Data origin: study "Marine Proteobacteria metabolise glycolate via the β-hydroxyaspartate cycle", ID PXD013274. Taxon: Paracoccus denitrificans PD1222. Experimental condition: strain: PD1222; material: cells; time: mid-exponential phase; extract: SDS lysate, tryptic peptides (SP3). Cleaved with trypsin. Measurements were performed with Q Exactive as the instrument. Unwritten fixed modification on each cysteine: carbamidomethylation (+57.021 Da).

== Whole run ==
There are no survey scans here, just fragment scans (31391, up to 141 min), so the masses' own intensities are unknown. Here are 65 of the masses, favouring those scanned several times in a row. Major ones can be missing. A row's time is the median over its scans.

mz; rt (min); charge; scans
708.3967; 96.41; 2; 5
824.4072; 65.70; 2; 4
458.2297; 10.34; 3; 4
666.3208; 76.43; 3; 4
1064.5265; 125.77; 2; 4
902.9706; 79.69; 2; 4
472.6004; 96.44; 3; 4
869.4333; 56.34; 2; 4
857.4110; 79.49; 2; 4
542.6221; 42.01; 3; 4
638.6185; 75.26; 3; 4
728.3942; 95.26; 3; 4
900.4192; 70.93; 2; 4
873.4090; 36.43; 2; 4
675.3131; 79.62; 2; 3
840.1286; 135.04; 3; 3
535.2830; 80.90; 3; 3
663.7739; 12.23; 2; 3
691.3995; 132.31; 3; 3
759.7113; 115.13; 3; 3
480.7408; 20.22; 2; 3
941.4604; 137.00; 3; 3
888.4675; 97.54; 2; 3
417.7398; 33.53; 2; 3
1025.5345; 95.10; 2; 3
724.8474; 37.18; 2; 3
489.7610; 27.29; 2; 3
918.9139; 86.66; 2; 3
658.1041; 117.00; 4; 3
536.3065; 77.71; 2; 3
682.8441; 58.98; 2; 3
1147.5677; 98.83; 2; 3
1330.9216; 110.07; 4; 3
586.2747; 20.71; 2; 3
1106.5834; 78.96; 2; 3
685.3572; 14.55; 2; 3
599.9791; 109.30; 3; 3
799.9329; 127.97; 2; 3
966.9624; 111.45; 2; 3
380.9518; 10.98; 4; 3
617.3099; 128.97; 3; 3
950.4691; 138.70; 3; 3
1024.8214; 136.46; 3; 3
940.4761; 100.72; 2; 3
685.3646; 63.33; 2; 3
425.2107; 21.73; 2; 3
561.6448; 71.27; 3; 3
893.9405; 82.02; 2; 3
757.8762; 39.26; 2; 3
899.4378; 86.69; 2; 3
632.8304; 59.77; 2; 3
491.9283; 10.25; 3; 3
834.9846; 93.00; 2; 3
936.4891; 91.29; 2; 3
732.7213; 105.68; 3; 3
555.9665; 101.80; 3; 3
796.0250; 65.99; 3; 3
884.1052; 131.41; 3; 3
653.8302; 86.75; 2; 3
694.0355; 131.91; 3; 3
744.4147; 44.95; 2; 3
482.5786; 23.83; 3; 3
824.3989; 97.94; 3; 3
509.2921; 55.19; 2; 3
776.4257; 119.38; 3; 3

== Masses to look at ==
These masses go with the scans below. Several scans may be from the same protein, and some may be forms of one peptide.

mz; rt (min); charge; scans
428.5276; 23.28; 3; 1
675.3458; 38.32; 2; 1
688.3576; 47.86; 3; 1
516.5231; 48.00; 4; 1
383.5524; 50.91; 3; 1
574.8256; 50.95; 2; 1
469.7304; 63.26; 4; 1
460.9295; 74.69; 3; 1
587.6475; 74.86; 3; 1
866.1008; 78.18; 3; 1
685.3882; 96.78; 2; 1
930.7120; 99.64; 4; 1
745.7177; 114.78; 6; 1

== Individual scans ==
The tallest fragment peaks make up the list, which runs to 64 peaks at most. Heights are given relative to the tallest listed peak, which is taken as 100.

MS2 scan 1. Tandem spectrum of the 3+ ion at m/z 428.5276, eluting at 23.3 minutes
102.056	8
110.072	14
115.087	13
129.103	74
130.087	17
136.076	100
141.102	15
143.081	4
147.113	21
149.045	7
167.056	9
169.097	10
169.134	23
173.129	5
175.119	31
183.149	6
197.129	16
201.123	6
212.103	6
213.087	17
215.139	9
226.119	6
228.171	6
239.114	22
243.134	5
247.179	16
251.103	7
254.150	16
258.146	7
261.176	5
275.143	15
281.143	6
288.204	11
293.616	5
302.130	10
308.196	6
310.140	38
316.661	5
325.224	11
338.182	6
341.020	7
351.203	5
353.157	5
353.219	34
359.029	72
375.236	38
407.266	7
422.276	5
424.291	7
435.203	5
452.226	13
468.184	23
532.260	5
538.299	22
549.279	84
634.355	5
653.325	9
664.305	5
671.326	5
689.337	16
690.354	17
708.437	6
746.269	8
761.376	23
Putative peptide: THNDYDYSIR - firm
Protein: 2,3-dihydroxybenzoate-AMP ligase (Pden_2386, A1B4N1)
Fragment annotation:
102.056	8	?
110.072	14	imm(H)
115.087	13	?
129.103	74	?
130.087	17	?
136.076	100	imm(Y)
141.102	15	?
143.081	4	?
147.113	21	?
149.045	7	?
167.056	9	?
169.097	10	?
169.134	23	?
173.129	5	?
175.119	31	y1
183.149	6	?
197.129	16	?
201.123	6	?
212.103	6	?
213.087	17	?
215.139	9	?
226.119	6	?
228.171	6	?
239.114	22	b2
243.134	5	?
247.179	16	?
251.103	7	?
254.150	16	?
258.146	7	?
261.176	5	?
275.143	15	?
281.143	6	?
288.204	11	y2
293.616	5	?
302.130	10	?
308.196	6	?
310.140	38	?
316.661	5	?
325.224	11	?
338.182	6	?
341.020	7	?
351.203	5	?
353.157	5	b3
353.219	34	?
359.029	72	?
375.236	38	y3
407.266	7	?
422.276	5	?
424.291	7	?
435.203	5	?
452.226	13	?
468.184	23	b4
532.260	5	?
538.299	22	y4
549.279	84	?
634.355	5	?
653.325	9	y5
664.305	5	?
671.326	5	?
689.337	16	?
690.354	17	?
708.437	6	?
746.269	8	b6
761.376	23	?
Probable second peptide in the scan: VKPVPPDPNYR/3 at m/z 427.90, with b2 (228.171); b3 (325.224); y2 (338.182); b4 (424.291); y3 (452.226); y4 (549.279); y5 (664.305)

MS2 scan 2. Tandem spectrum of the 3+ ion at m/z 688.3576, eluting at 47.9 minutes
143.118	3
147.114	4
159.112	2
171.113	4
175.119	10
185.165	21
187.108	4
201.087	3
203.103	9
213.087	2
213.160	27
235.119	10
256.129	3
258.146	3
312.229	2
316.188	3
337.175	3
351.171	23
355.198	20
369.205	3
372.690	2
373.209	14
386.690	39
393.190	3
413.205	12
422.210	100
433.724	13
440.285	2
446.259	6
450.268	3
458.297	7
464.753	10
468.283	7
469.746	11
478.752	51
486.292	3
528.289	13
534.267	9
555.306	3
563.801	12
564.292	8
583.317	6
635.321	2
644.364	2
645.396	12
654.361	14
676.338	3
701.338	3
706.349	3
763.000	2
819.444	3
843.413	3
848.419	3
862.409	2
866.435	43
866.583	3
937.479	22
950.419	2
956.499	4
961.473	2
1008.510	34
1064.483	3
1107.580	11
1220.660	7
Putative peptide: HPDITHAALVAAPDAHLGEK - firm
Protein: 2,3-dihydroxybenzoate-AMP ligase (Pden_2386, A1B4N1)
Fragment annotation:
143.118	3	internal VA-CO
147.114	4	y1
159.112	2	?
171.113	4	internal VA
175.119	10	?
185.165	21	internal LV-CO
187.108	4	?
201.087	3	?
203.103	9	?
213.087	2	internal PD
213.160	27	internal LV
235.119	10	b2
256.129	3	?
258.146	3	y2-H2O
312.229	2	?
316.188	3	?
337.175	3	?
351.171	23	b6²⁺
355.198	20	?
369.205	3	?
372.690	2	?
373.209	14	?
386.690	39	b7²⁺
393.190	3	?
413.205	12	b8-H2O²⁺
422.210	100	b8²⁺
433.724	13	y8²⁺
440.285	2	?
446.259	6	y4
450.268	3	?
458.297	7	?
464.753	10	?
468.283	7	?
469.746	11	b9-H2O²⁺
478.752	51	b9²⁺
486.292	3	?
528.289	13	b10²⁺
534.267	9	internal PDAHL
555.306	3	?
563.801	12	b11²⁺
564.292	8	?
583.317	6	y5
635.321	2	?
644.364	2	?
645.396	12	?
654.361	14	y6
676.338	3	?
701.338	3	b6
706.349	3	?
763.000	2	?
819.444	3	?
843.413	3	b8
848.419	3	y8-H2O
862.409	2	?
866.435	43	y8
866.583	3	?
937.479	22	y9
950.419	2	?
956.499	4	b9
961.473	2	?
1008.510	34	y10
1064.483	3	?
1107.580	11	y11
1220.660	7	y12

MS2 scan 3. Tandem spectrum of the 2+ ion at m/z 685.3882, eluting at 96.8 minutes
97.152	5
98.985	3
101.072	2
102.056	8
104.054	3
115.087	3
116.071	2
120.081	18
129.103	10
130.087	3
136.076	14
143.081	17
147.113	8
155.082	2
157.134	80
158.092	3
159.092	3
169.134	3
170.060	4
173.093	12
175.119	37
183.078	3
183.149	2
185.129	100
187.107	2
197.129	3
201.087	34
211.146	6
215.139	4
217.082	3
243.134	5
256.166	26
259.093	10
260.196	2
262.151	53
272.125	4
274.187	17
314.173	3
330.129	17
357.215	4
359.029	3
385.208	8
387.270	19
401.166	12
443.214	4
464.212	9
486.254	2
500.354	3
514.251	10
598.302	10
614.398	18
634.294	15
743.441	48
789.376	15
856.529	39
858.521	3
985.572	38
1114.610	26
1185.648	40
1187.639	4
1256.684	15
Putative peptide: IAAEEIENLLVR - firm
Protein: 2,3-dihydroxybenzoate-AMP ligase (Pden_2386, A1B4N1)
Fragment annotation:
97.152	5	?
98.985	3	?
101.072	2	?
102.056	8	imm(E)
104.054	3	?
115.087	3	internal AA-CO
116.071	2	?
120.081	18	?
129.103	10	?
130.087	3	?
136.076	14	?
143.081	17	internal AA
147.113	8	?
155.082	2	?
157.134	80	a2
158.092	3	y1-NH3
159.092	3	?
169.134	3	?
170.060	4	?
173.093	12	internal AE-CO
175.119	37	y1
183.078	3	internal AE-H2O
183.149	2	?
185.129	100	b2
187.107	2	?
197.129	3	?
201.087	34	internal AE
211.146	6	?
215.139	4	internal EI-CO
217.082	3	?
243.134	5	internal EI
256.166	26	b3
259.093	10	internal EE
260.196	2	?
262.151	53	?
272.125	4	internal AAE
274.187	17	y2
314.173	3	?
330.129	17	internal AEE
357.215	4	a4
359.029	3	?
385.208	8	b4
387.270	19	y3
401.166	12	internal AAEE
443.214	4	internal AEEI
464.212	9	?
486.254	2	a5
500.354	3	y4
514.251	10	b5
598.302	10	?
614.398	18	y5
634.294	15	?
743.441	48	y6
789.376	15	?
856.529	39	y7
858.521	3	?
985.572	38	y8
1114.610	26	y9
1185.648	40	y10
1187.639	4	?
1256.684	15	y11

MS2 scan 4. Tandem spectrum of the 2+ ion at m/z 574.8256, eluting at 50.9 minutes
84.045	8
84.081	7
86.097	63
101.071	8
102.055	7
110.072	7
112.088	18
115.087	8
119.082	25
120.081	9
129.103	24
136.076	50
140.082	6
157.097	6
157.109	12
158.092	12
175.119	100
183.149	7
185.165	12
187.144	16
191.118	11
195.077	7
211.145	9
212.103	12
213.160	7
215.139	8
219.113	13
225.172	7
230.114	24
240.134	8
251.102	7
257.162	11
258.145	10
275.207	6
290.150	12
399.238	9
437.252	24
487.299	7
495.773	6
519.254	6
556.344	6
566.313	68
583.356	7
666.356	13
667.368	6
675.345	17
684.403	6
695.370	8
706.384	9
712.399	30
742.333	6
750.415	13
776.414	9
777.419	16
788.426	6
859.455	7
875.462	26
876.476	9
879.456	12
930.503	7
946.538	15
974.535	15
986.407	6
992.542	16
Putative peptide: RLELAEYVR - firm
Protein: 2,3-dihydroxybenzoate-AMP ligase (Pden_2386, A1B4N1)
Fragment annotation:
84.045	8	imm(E-H2O)
84.081	7	?
86.097	63	imm(L/I)
101.071	8	?
102.055	7	imm(E)
110.072	7	?
112.088	18	imm(R-NH3)
115.087	8	?
119.082	25	?
120.081	9	?
129.103	24	?
136.076	50	imm(Y)
140.082	6	?
157.097	6	?
157.109	12	y1-H2O
158.092	12	y1-NH3
175.119	100	y1
183.149	7	?
185.165	12	?
187.144	16	?
191.118	11	?
195.077	7	?
211.145	9	?
212.103	12	?
213.160	7	?
215.139	8	?
219.113	13	?
225.172	7	?
230.114	24	?
240.134	8	?
251.102	7	?
257.162	11	y2-NH3
258.145	10	?
275.207	6	?
290.150	12	?
399.238	9	b3
437.252	24	y3
487.299	7	?
495.773	6	?
519.254	6	?
556.344	6	?
566.313	68	p-NH3²⁺
583.356	7	b5
666.356	13	?
667.368	6	?
675.345	17	?
684.403	6	a6
695.370	8	b6-NH3
706.384	9	?
712.399	30	b6
742.333	6	?
750.415	13	y6
776.414	9	?
777.419	16	?
788.426	6	?
859.455	7	?
875.462	26	b7
876.476	9	?
879.456	12	y7
930.503	7	?
946.538	15	a8
974.535	15	b8
986.407	6	?
992.542	16	y8

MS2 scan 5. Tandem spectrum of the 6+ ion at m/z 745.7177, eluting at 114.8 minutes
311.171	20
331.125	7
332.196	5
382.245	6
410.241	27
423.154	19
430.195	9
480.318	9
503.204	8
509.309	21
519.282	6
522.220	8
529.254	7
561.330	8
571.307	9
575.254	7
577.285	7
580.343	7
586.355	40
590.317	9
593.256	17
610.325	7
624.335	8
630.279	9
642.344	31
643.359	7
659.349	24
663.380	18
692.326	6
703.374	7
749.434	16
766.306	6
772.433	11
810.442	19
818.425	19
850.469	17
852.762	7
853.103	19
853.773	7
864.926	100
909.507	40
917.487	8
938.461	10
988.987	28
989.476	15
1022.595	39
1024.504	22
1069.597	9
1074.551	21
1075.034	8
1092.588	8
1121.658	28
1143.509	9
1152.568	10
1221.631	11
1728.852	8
Putative peptide: LVATGEAPLGIVYGSDAVAEPGVGVVATFPADSHEEITYPAAVTK - good
Fragment annotation:
311.171	20	internal PGVG
331.125	7	internal GSDA
332.196	5	?
382.245	6	?
410.241	27	internal PGVGV
423.154	19	internal YGSD
430.195	9	?
480.318	9	internal PLGIV
503.204	8	?
509.309	21	internal PGVGVV
519.282	6	?
522.220	8	?
529.254	7	?
561.330	8	?
571.307	9	b6
575.254	7	?
577.285	7	?
580.343	7	?
586.355	40	y6
590.317	9	?
593.256	17	?
610.325	7	?
624.335	8	b7-H2O
630.279	9	?
642.344	31	b7
643.359	7	?
659.349	24	?
663.380	18	?
692.326	6	?
703.374	7	?
749.434	16	y7
766.306	6	?
772.433	11	?
810.442	19	?
818.425	19	?
850.469	17	y8
852.762	7	y25³⁺
853.103	19	y25³⁺ iso1
853.773	7	?
864.926	100	y16²⁺
909.507	40	b10
917.487	8	?
938.461	10	y17²⁺
988.987	28	y18²⁺
989.476	15	?
1022.595	39	b11
1024.504	22	y19²⁺
1069.597	9	?
1074.551	21	?
1075.034	8	?
1092.588	8	y10
1121.658	28	b12
1143.509	9	?
1152.568	10	?
1221.631	11	y11
1728.852	8	y16

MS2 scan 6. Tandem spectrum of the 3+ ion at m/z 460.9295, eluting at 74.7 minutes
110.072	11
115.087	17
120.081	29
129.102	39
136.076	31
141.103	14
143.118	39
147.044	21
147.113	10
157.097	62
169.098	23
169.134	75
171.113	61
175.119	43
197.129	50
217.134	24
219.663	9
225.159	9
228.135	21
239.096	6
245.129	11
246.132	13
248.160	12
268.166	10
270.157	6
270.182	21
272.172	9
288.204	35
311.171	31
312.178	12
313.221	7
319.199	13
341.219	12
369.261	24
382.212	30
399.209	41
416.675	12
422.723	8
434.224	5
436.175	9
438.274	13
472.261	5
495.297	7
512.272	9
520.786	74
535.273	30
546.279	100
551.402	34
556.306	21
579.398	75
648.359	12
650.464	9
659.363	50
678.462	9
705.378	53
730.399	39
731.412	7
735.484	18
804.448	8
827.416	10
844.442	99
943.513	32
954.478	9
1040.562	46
Putative peptide: IGVAPVNALFSHR - firm
Protein: 2,3-dihydroxybenzoate-AMP ligase (Pden_2386, A1B4N1)
Fragment annotation:
110.072	11	imm(H)
115.087	17	?
120.081	29	imm(F)
129.102	39	internal GV-CO
136.076	31	?
141.103	14	internal AP-CO
143.118	39	a2
147.044	21	?
147.113	10	?
157.097	62	internal GV
169.098	23	internal AP
169.134	75	internal PV-CO
171.113	61	b2
175.119	43	y1
197.129	50	internal PV
217.134	24	?
219.663	9	?
225.159	9	?
228.135	21	internal GVA
239.096	6	?
245.129	11	?
246.132	13	?
248.160	12	?
268.166	10	internal VAP
270.157	6	?
270.182	21	b3
272.172	9	?
288.204	35	?
311.171	31	internal PVN
312.178	12	y2
313.221	7	a4
319.199	13	?
341.219	12	b4
369.261	24	?
382.212	30	internal APVN
399.209	41	y3
416.675	12	?
422.723	8	y7²⁺
434.224	5	?
436.175	9	?
438.274	13	b5
472.261	5	y8²⁺
495.297	7	internal PVNAL
512.272	9	y9-NH3²⁺
520.786	74	y9²⁺
535.273	30	?
546.279	100	y4
551.402	34	?
556.306	21	y10²⁺
579.398	75	?
648.359	12	?
650.464	9	?
659.363	50	y5
678.462	9	?
705.378	53	?
730.399	39	y6
731.412	7	?
735.484	18	?
804.448	8	?
827.416	10	y7-NH3
844.442	99	y7
943.513	32	y8
954.478	9	?
1040.562	46	y9
Probable second peptide in the scan: VRLPLVGLTDATK/3 at m/z 461.62, with y1 (147.113); y2 (248.160); y3 (319.199); b3 (369.261); y4 (434.224); y5 (535.273); b5 (579.398); y6 (648.359); b6 (678.462); y7 (705.378); b7 (735.484); y8 (804.448)

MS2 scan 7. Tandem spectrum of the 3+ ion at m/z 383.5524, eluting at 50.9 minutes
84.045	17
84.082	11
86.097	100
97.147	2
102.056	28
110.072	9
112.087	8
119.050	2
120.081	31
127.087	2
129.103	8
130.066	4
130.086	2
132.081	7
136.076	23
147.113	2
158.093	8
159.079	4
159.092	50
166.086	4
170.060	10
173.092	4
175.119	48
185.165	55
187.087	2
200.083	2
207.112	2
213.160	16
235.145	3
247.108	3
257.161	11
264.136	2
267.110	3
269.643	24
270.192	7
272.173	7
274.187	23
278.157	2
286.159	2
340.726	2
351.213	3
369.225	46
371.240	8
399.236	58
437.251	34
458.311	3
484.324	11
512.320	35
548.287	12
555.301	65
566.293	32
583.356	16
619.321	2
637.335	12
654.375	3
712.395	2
The same neutral mass as scan 4, at another charge and at about the same time. The peaks in common include that scan's b3, b5, b6, y1 and y3.
Putative peptide: RLELAEYVR - firm
Protein: 2,3-dihydroxybenzoate-AMP ligase (Pden_2386, A1B4N1)
Fragment annotation:
84.045	17	imm(E-H2O)
84.082	11	?
86.097	100	imm(L/I)
97.147	2	?
102.056	28	imm(E)
110.072	9	?
112.087	8	imm(R-NH3)
119.050	2	?
120.081	31	?
127.087	2	b2-NH3²⁺
129.103	8	?
130.066	4	?
130.086	2	?
132.081	7	?
136.076	23	imm(Y)
147.113	2	?
158.093	8	y1-NH3
159.079	4	?
159.092	50	?
166.086	4	?
170.060	10	?
173.092	4	?
175.119	48	y1
185.165	55	?
187.087	2	?
200.083	2	?
207.112	2	?
213.160	16	?
235.145	3	?
247.108	3	?
257.161	11	y2-NH3
264.136	2	?
267.110	3	?
269.643	24	?
270.192	7	b2
272.173	7	?
274.187	23	y2
278.157	2	?
286.159	2	?
340.726	2	?
351.213	3	?
369.225	46	?
371.240	8	a3
399.236	58	b3
437.251	34	y3
458.311	3	?
484.324	11	a4
512.320	35	b4
548.287	12	y4-H2O
555.301	65	?
566.293	32	y4
583.356	16	b5
619.321	2	y5-H2O
637.335	12	y5
654.375	3	?
712.395	2	b6

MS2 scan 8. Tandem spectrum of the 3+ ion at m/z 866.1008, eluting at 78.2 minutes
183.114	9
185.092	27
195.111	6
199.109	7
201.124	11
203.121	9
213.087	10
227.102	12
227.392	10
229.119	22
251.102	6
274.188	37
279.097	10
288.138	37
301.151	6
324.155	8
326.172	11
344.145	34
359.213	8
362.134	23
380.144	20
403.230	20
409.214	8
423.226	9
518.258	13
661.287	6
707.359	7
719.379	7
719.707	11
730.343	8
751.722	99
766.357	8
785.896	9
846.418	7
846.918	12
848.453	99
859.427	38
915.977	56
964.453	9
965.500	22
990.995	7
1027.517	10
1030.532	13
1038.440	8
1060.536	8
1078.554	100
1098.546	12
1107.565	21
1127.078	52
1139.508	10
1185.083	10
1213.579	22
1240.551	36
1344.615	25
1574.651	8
Putative peptide: LDDPPEVIFTTQGRPISPDDEVR - firm
Protein: 2,3-dihydroxybenzoate-AMP ligase (Pden_2386, A1B4N1)
Fragment annotation:
183.114	9	?
185.092	27	?
195.111	6	?
199.109	7	?
201.124	11	a2
203.121	9	?
213.087	10	?
227.102	12	?
227.392	10	?
229.119	22	b2
251.102	6	?
274.188	37	y2
279.097	10	?
288.138	37	?
301.151	6	?
324.155	8	internal PPE
326.172	11	internal PEV
344.145	34	b3
359.213	8	?
362.134	23	?
380.144	20	?
403.230	20	y3
409.214	8	?
423.226	9	internal PPEV
518.258	13	y4
661.287	6	?
707.359	7	?
719.379	7	?
719.707	11	?
730.343	8	y6
751.722	99	y20³⁺
766.357	8	b7
785.896	9	y14²⁺
846.418	7	?
846.918	12	?
848.453	99	?
859.427	38	y15²⁺
915.977	56	y16²⁺
964.453	9	?
965.500	22	y17²⁺
990.995	7	?
1027.517	10	y9
1030.532	13	?
1038.440	8	?
1060.536	8	?
1078.554	100	y19²⁺
1098.546	12	?
1107.565	21	?
1127.078	52	y20²⁺
1139.508	10	?
1185.083	10	?
1213.579	22	?
1240.551	36	?
1344.615	25	?
1574.651	8	?

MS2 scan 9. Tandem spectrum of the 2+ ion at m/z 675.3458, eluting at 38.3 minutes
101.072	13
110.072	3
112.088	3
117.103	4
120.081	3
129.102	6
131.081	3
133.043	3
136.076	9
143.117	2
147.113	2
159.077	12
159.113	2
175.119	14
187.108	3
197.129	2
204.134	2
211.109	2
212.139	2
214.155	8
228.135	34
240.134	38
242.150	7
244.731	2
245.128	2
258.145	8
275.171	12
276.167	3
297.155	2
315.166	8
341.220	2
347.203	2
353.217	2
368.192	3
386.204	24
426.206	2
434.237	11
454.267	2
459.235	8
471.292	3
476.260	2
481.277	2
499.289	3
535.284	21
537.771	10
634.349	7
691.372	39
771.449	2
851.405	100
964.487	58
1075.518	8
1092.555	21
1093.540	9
Putative peptide: ASVQICGVTSATR - firm
Protein: 2,3-dihydroxybenzoate-AMP ligase (Pden_2386, A1B4N1)
Fragment annotation:
101.072	13	imm(Q)
110.072	3	?
112.088	3	imm(R-NH3)
117.103	4	?
120.081	3	?
129.102	6	?
131.081	3	a2
133.043	3	imm(C(cam))
136.076	9	?
143.117	2	?
147.113	2	?
159.077	12	b2
159.113	2	internal SV-CO
175.119	14	y1
187.108	3	internal SV
197.129	2	?
204.134	2	?
211.109	2	?
212.139	2	?
214.155	8	internal QI-CO
228.135	34	internal VQ
240.134	38	b3-H2O
242.150	7	internal QI
244.731	2	?
245.128	2	?
258.145	8	b3
275.171	12	?
276.167	3	y2
297.155	2	internal SVQ-H2O
315.166	8	internal SVQ
341.220	2	internal VQI
347.203	2	y3
353.217	2	?
368.192	3	b4-H2O
386.204	24	b4
426.206	2	y8²⁺
434.237	11	y4
454.267	2	?
459.235	8	?
471.292	3	a5
476.260	2	?
481.277	2	b5-H2O
499.289	3	b5
535.284	21	y5
537.771	10	y10-H2O²⁺
634.349	7	y6
691.372	39	y7
771.449	2	?
851.405	100	y8
964.487	58	y9
1075.518	8	y10-NH3
1092.555	21	y10
1093.540	9	?

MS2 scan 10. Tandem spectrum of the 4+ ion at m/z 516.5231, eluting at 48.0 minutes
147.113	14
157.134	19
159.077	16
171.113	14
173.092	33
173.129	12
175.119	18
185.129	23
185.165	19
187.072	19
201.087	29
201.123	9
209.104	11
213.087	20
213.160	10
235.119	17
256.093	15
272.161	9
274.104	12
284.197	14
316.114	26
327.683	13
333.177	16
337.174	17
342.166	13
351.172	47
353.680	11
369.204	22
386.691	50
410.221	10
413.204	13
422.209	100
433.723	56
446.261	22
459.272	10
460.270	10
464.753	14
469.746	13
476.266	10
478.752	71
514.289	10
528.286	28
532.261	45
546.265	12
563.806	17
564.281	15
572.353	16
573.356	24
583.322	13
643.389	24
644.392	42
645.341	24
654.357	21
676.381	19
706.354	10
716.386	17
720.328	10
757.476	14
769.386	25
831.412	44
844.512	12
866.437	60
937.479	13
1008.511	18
The same neutral mass as scan 2, in a different charge state and at about the same time. Shared peaks include scan 2's y1, y4, y5, y6, y8, y8²⁺, y9 and y10.
Putative peptide: HPDITHAALVAAPDAHLGEK - firm
Protein: 2,3-dihydroxybenzoate-AMP ligase (Pden_2386, A1B4N1)
Fragment annotation:
147.113	14	y1
157.134	19	internal AL-CO
159.077	16	internal DA-CO
171.113	14	internal VA
173.092	33	?
173.129	12	?
175.119	18	?
185.129	23	internal AL
185.165	19	internal LV-CO
187.072	19	internal DA
201.087	29	?
201.123	9	?
209.104	11	internal HA
213.087	20	internal PD
213.160	10	internal LV
235.119	17	b2
256.093	15	?
272.161	9	?
274.104	12	?
284.197	14	internal ALV
316.114	26	?
327.683	13	y6²⁺
333.177	16	y3
337.174	17	?
342.166	13	b6-H2O²⁺
351.172	47	b6²⁺
353.680	11	?
369.204	22	?
386.691	50	b7²⁺
410.221	10	?
413.204	13	b8-H2O²⁺
422.209	100	b8²⁺
433.723	56	y8²⁺
446.261	22	y4
459.272	10	?
460.270	10	?
464.753	14	?
469.746	13	b9-H2O²⁺
476.266	10	?
478.752	71	b9²⁺
514.289	10	?
528.286	28	b10²⁺
532.261	45	?
546.265	12	b5-H2O
563.806	17	b11²⁺
564.281	15	b5
572.353	16	?
573.356	24	?
583.322	13	y5
643.389	24	?
644.392	42	?
645.341	24	?
654.357	21	y6
676.381	19	?
706.354	10	?
716.386	17	?
720.328	10	?
757.476	14	?
769.386	25	y7
831.412	44	?
844.512	12	?
866.437	60	y8
937.479	13	y9
1008.511	18	y10

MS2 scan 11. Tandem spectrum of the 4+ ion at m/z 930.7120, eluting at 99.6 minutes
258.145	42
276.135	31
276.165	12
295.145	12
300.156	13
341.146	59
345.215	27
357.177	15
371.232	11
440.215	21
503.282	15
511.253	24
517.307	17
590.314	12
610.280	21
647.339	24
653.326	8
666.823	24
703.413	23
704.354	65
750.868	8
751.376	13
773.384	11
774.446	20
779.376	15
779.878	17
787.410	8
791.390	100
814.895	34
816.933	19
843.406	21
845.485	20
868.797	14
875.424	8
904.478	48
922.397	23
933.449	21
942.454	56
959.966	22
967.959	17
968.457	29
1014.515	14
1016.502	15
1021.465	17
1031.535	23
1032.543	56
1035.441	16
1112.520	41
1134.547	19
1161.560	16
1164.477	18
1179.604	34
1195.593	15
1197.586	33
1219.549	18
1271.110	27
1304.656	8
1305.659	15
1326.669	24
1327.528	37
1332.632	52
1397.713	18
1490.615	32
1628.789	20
Putative peptide: SLDHWLTHGGDLPAGAGPTPGGEVAFFQLSGGSTGTPK - firm
Protein: 2,3-dihydroxybenzoate-AMP ligase (Pden_2386, A1B4N1)
Fragment annotation:
258.145	42	internal LSG
276.135	31	internal FQ
276.165	12	?
295.145	12	internal FF
300.156	13	internal EVA
341.146	59	internal PGGE
345.215	27	y3
357.177	15	internal GEVA
371.232	11	?
440.215	21	internal PGGEV
503.282	15	y5
511.253	24	internal PGGEVA
517.307	17	?
590.314	12	y6
610.280	21	b11²⁺
647.339	24	y7
653.326	8	?
666.823	24	b12²⁺
703.413	23	?
704.354	65	y8
750.868	8	b14²⁺
751.376	13	b14²⁺ iso1
773.384	11	y9-H2O
774.446	20	?
779.376	15	b15²⁺
779.878	17	b15²⁺ iso1
787.410	8	?
791.390	100	y9
814.895	34	b16²⁺
816.933	19	?
843.406	21	b17²⁺
845.485	20	?
868.797	14	?
875.424	8	?
904.478	48	y10
922.397	23	?
933.449	21	b19-H2O²⁺
942.454	56	b19²⁺
959.966	22	?
967.959	17	?
968.457	29	?
1014.515	14	y11-H2O
1016.502	15	?
1021.465	17	?
1031.535	23	?
1032.543	56	y11
1035.441	16	?
1112.520	41	b23²⁺
1134.547	19	?
1161.560	16	?
1164.477	18	?
1179.604	34	y12
1195.593	15	?
1197.586	33	b25²⁺
1219.549	18	b11
1271.110	27	b26²⁺
1304.656	8	?
1305.659	15	?
1326.669	24	y13
1327.528	37	?
1332.632	52	b12
1397.713	18	y14
1490.615	32	?
1628.789	20	b16
Probable second peptide in the scan: LLDGSTVTPVVADNTCIDAAASVAAVTR/3 at m/z 929.81, with y2 (276.165); y5 (517.307); y7 (703.413); y8 (774.446); y9 (845.485); y13 (1304.656)

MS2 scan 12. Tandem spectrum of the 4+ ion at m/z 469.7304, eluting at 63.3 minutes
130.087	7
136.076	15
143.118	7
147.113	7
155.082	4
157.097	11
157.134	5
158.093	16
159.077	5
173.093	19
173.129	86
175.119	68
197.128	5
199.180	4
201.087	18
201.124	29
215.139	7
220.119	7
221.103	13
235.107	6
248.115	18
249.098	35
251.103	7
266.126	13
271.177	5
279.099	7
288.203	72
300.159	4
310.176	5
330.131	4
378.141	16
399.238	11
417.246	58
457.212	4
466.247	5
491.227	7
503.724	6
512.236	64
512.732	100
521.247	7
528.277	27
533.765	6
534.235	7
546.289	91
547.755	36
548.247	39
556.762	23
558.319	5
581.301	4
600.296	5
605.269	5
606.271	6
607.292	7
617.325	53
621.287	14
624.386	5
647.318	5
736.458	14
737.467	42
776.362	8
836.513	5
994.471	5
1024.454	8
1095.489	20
Putative peptide: QHELFRDDAFAEELR - firm
Protein: 2,3-dihydroxybenzoate-AMP ligase (Pden_2386, A1B4N1)
Fragment annotation:
130.087	7	?
136.076	15	?
143.118	7	?
147.113	7	?
155.082	4	?
157.097	11	?
157.134	5	?
158.093	16	y1-NH3
159.077	5	?
173.093	19	internal AE-CO
173.129	86	?
175.119	68	y1
197.128	5	?
199.180	4	?
201.087	18	internal AE
201.124	29	?
215.139	7	?
220.119	7	?
221.103	13	?
235.107	6	?
248.115	18	b2-H2O
249.098	35	b2-NH3
251.103	7	?
266.126	13	b2
271.177	5	y2-NH3
279.099	7	?
288.203	72	y2
300.159	4	y5-H2O²⁺
310.176	5	?
330.131	4	internal AEE
378.141	16	b3-NH3
399.238	11	y3-H2O
417.246	58	y3
457.212	4	?
466.247	5	?
491.227	7	b4-NH3
503.724	6	?
512.236	64	b8-H2O²⁺
512.732	100	b8-NH3²⁺
521.247	7	b8²⁺
528.277	27	y4-H2O
533.765	6	?
534.235	7	internal FRDD
546.289	91	y4
547.755	36	b9-H2O²⁺
548.247	39	b9-NH3²⁺
556.762	23	b9²⁺
558.319	5	?
581.301	4	?
600.296	5	y5-NH3
605.269	5	?
606.271	6	?
607.292	7	?
617.325	53	y5
621.287	14	b10-H2O²⁺
624.386	5	?
647.318	5	?
736.458	14	?
737.467	42	?
776.362	8	?
836.513	5	?
994.471	5	?
1024.454	8	b8-NH3
1095.489	20	b9-NH3

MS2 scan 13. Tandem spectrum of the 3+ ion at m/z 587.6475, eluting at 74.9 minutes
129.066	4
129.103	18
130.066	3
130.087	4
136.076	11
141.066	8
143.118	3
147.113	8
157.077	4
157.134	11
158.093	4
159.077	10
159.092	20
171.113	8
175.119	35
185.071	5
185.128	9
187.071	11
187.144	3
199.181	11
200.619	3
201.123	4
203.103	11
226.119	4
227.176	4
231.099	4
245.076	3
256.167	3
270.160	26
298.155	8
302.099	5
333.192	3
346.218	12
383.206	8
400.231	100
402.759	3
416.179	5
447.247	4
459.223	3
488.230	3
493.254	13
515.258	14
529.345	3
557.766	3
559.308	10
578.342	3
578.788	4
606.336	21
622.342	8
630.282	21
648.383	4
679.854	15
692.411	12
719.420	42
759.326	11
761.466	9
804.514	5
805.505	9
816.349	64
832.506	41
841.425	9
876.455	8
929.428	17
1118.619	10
Putative peptide: AGGVAHLLLLGEDDPQR - firm
Protein: 2,3-dihydroxybenzoate-AMP ligase (Pden_2386, A1B4N1)
Fragment annotation:
129.066	4	b2
129.103	18	?
130.066	3	?
130.087	4	?
136.076	11	?
141.066	8	?
143.118	3	internal VA-CO
147.113	8	?
157.077	4	?
157.134	11	?
158.093	4	a3
159.077	10	internal GE-CO
159.092	20	?
171.113	8	internal VA
175.119	35	y1
185.071	5	?
185.128	9	?
187.071	11	internal GE
187.144	3	?
199.181	11	internal LL-CO
200.619	3	y3²⁺
201.123	4	?
203.103	11	?
226.119	4	internal PQ
227.176	4	internal LL
231.099	4	?
245.076	3	internal ED
256.167	3	?
270.160	26	?
298.155	8	?
302.099	5	internal GED
333.192	3	?
346.218	12	?
383.206	8	y3-NH3
400.231	100	y3
402.759	3	?
416.179	5	?
447.247	4	?
459.223	3	?
488.230	3	?
493.254	13	b6
515.258	14	y4
529.345	3	?
557.766	3	?
559.308	10	?
578.342	3	a7
578.788	4	?
606.336	21	b7
622.342	8	?
630.282	21	y5
648.383	4	?
679.854	15	?
692.411	12	?
719.420	42	b8
759.326	11	y6
761.466	9	?
804.514	5	a9
805.505	9	?
816.349	64	y7
832.506	41	b9
841.425	9	?
876.455	8	?
929.428	17	y8
1118.619	10	?

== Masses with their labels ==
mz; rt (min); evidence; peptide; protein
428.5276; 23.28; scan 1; THNDYDYSIR; 2,3-dihydroxybenzoate-AMP ligase (A1B4N1)
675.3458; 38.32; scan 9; ASVQICGVTSATR; 2,3-dihydroxybenzoate-AMP ligase (A1B4N1)
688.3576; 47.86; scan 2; HPDITHAALVAAPDAHLGEK; 2,3-dihydroxybenzoate-AMP ligase (A1B4N1)
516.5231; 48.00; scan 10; HPDITHAALVAAPDAHLGEK; 2,3-dihydroxybenzoate-AMP ligase (A1B4N1)
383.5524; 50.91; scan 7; RLELAEYVR; 2,3-dihydroxybenzoate-AMP ligase (A1B4N1)
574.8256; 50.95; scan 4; RLELAEYVR; 2,3-dihydroxybenzoate-AMP ligase (A1B4N1)
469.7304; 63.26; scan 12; QHELFRDDAFAEELR; 2,3-dihydroxybenzoate-AMP ligase (A1B4N1)
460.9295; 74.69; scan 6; IGVAPVNALFSHR; 2,3-dihydroxybenzoate-AMP ligase (A1B4N1)
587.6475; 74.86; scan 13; AGGVAHLLLLGEDDPQR; 2,3-dihydroxybenzoate-AMP ligase (A1B4N1)
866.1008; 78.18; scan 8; LDDPPEVIFTTQGRPISPDDEVR; 2,3-dihydroxybenzoate-AMP ligase (A1B4N1)
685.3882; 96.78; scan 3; IAAEEIENLLVR; 2,3-dihydroxybenzoate-AMP ligase (A1B4N1)
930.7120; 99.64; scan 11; SLDHWLTHGGDLPAGAGPTPGGEVAFFQLSGGSTGTPK; 2,3-dihydroxybenzoate-AMP ligase (A1B4N1)
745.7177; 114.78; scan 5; LVATGEAPLGIVYGSDAVAEPGVGVVATFPADSHEEITYPAAVTK; -

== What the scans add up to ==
- Scans 1, 2, 3, 4, 6, 7, 8, 9, 10, 11, 12 and 13: 10 peptides of 2,3-dihydroxybenzoate-AMP ligase (Pden_2386, A1B4N1). These scans cover residues 97-118, 130-199, 204-226, 346-368 and 443-474 of its 540 residues.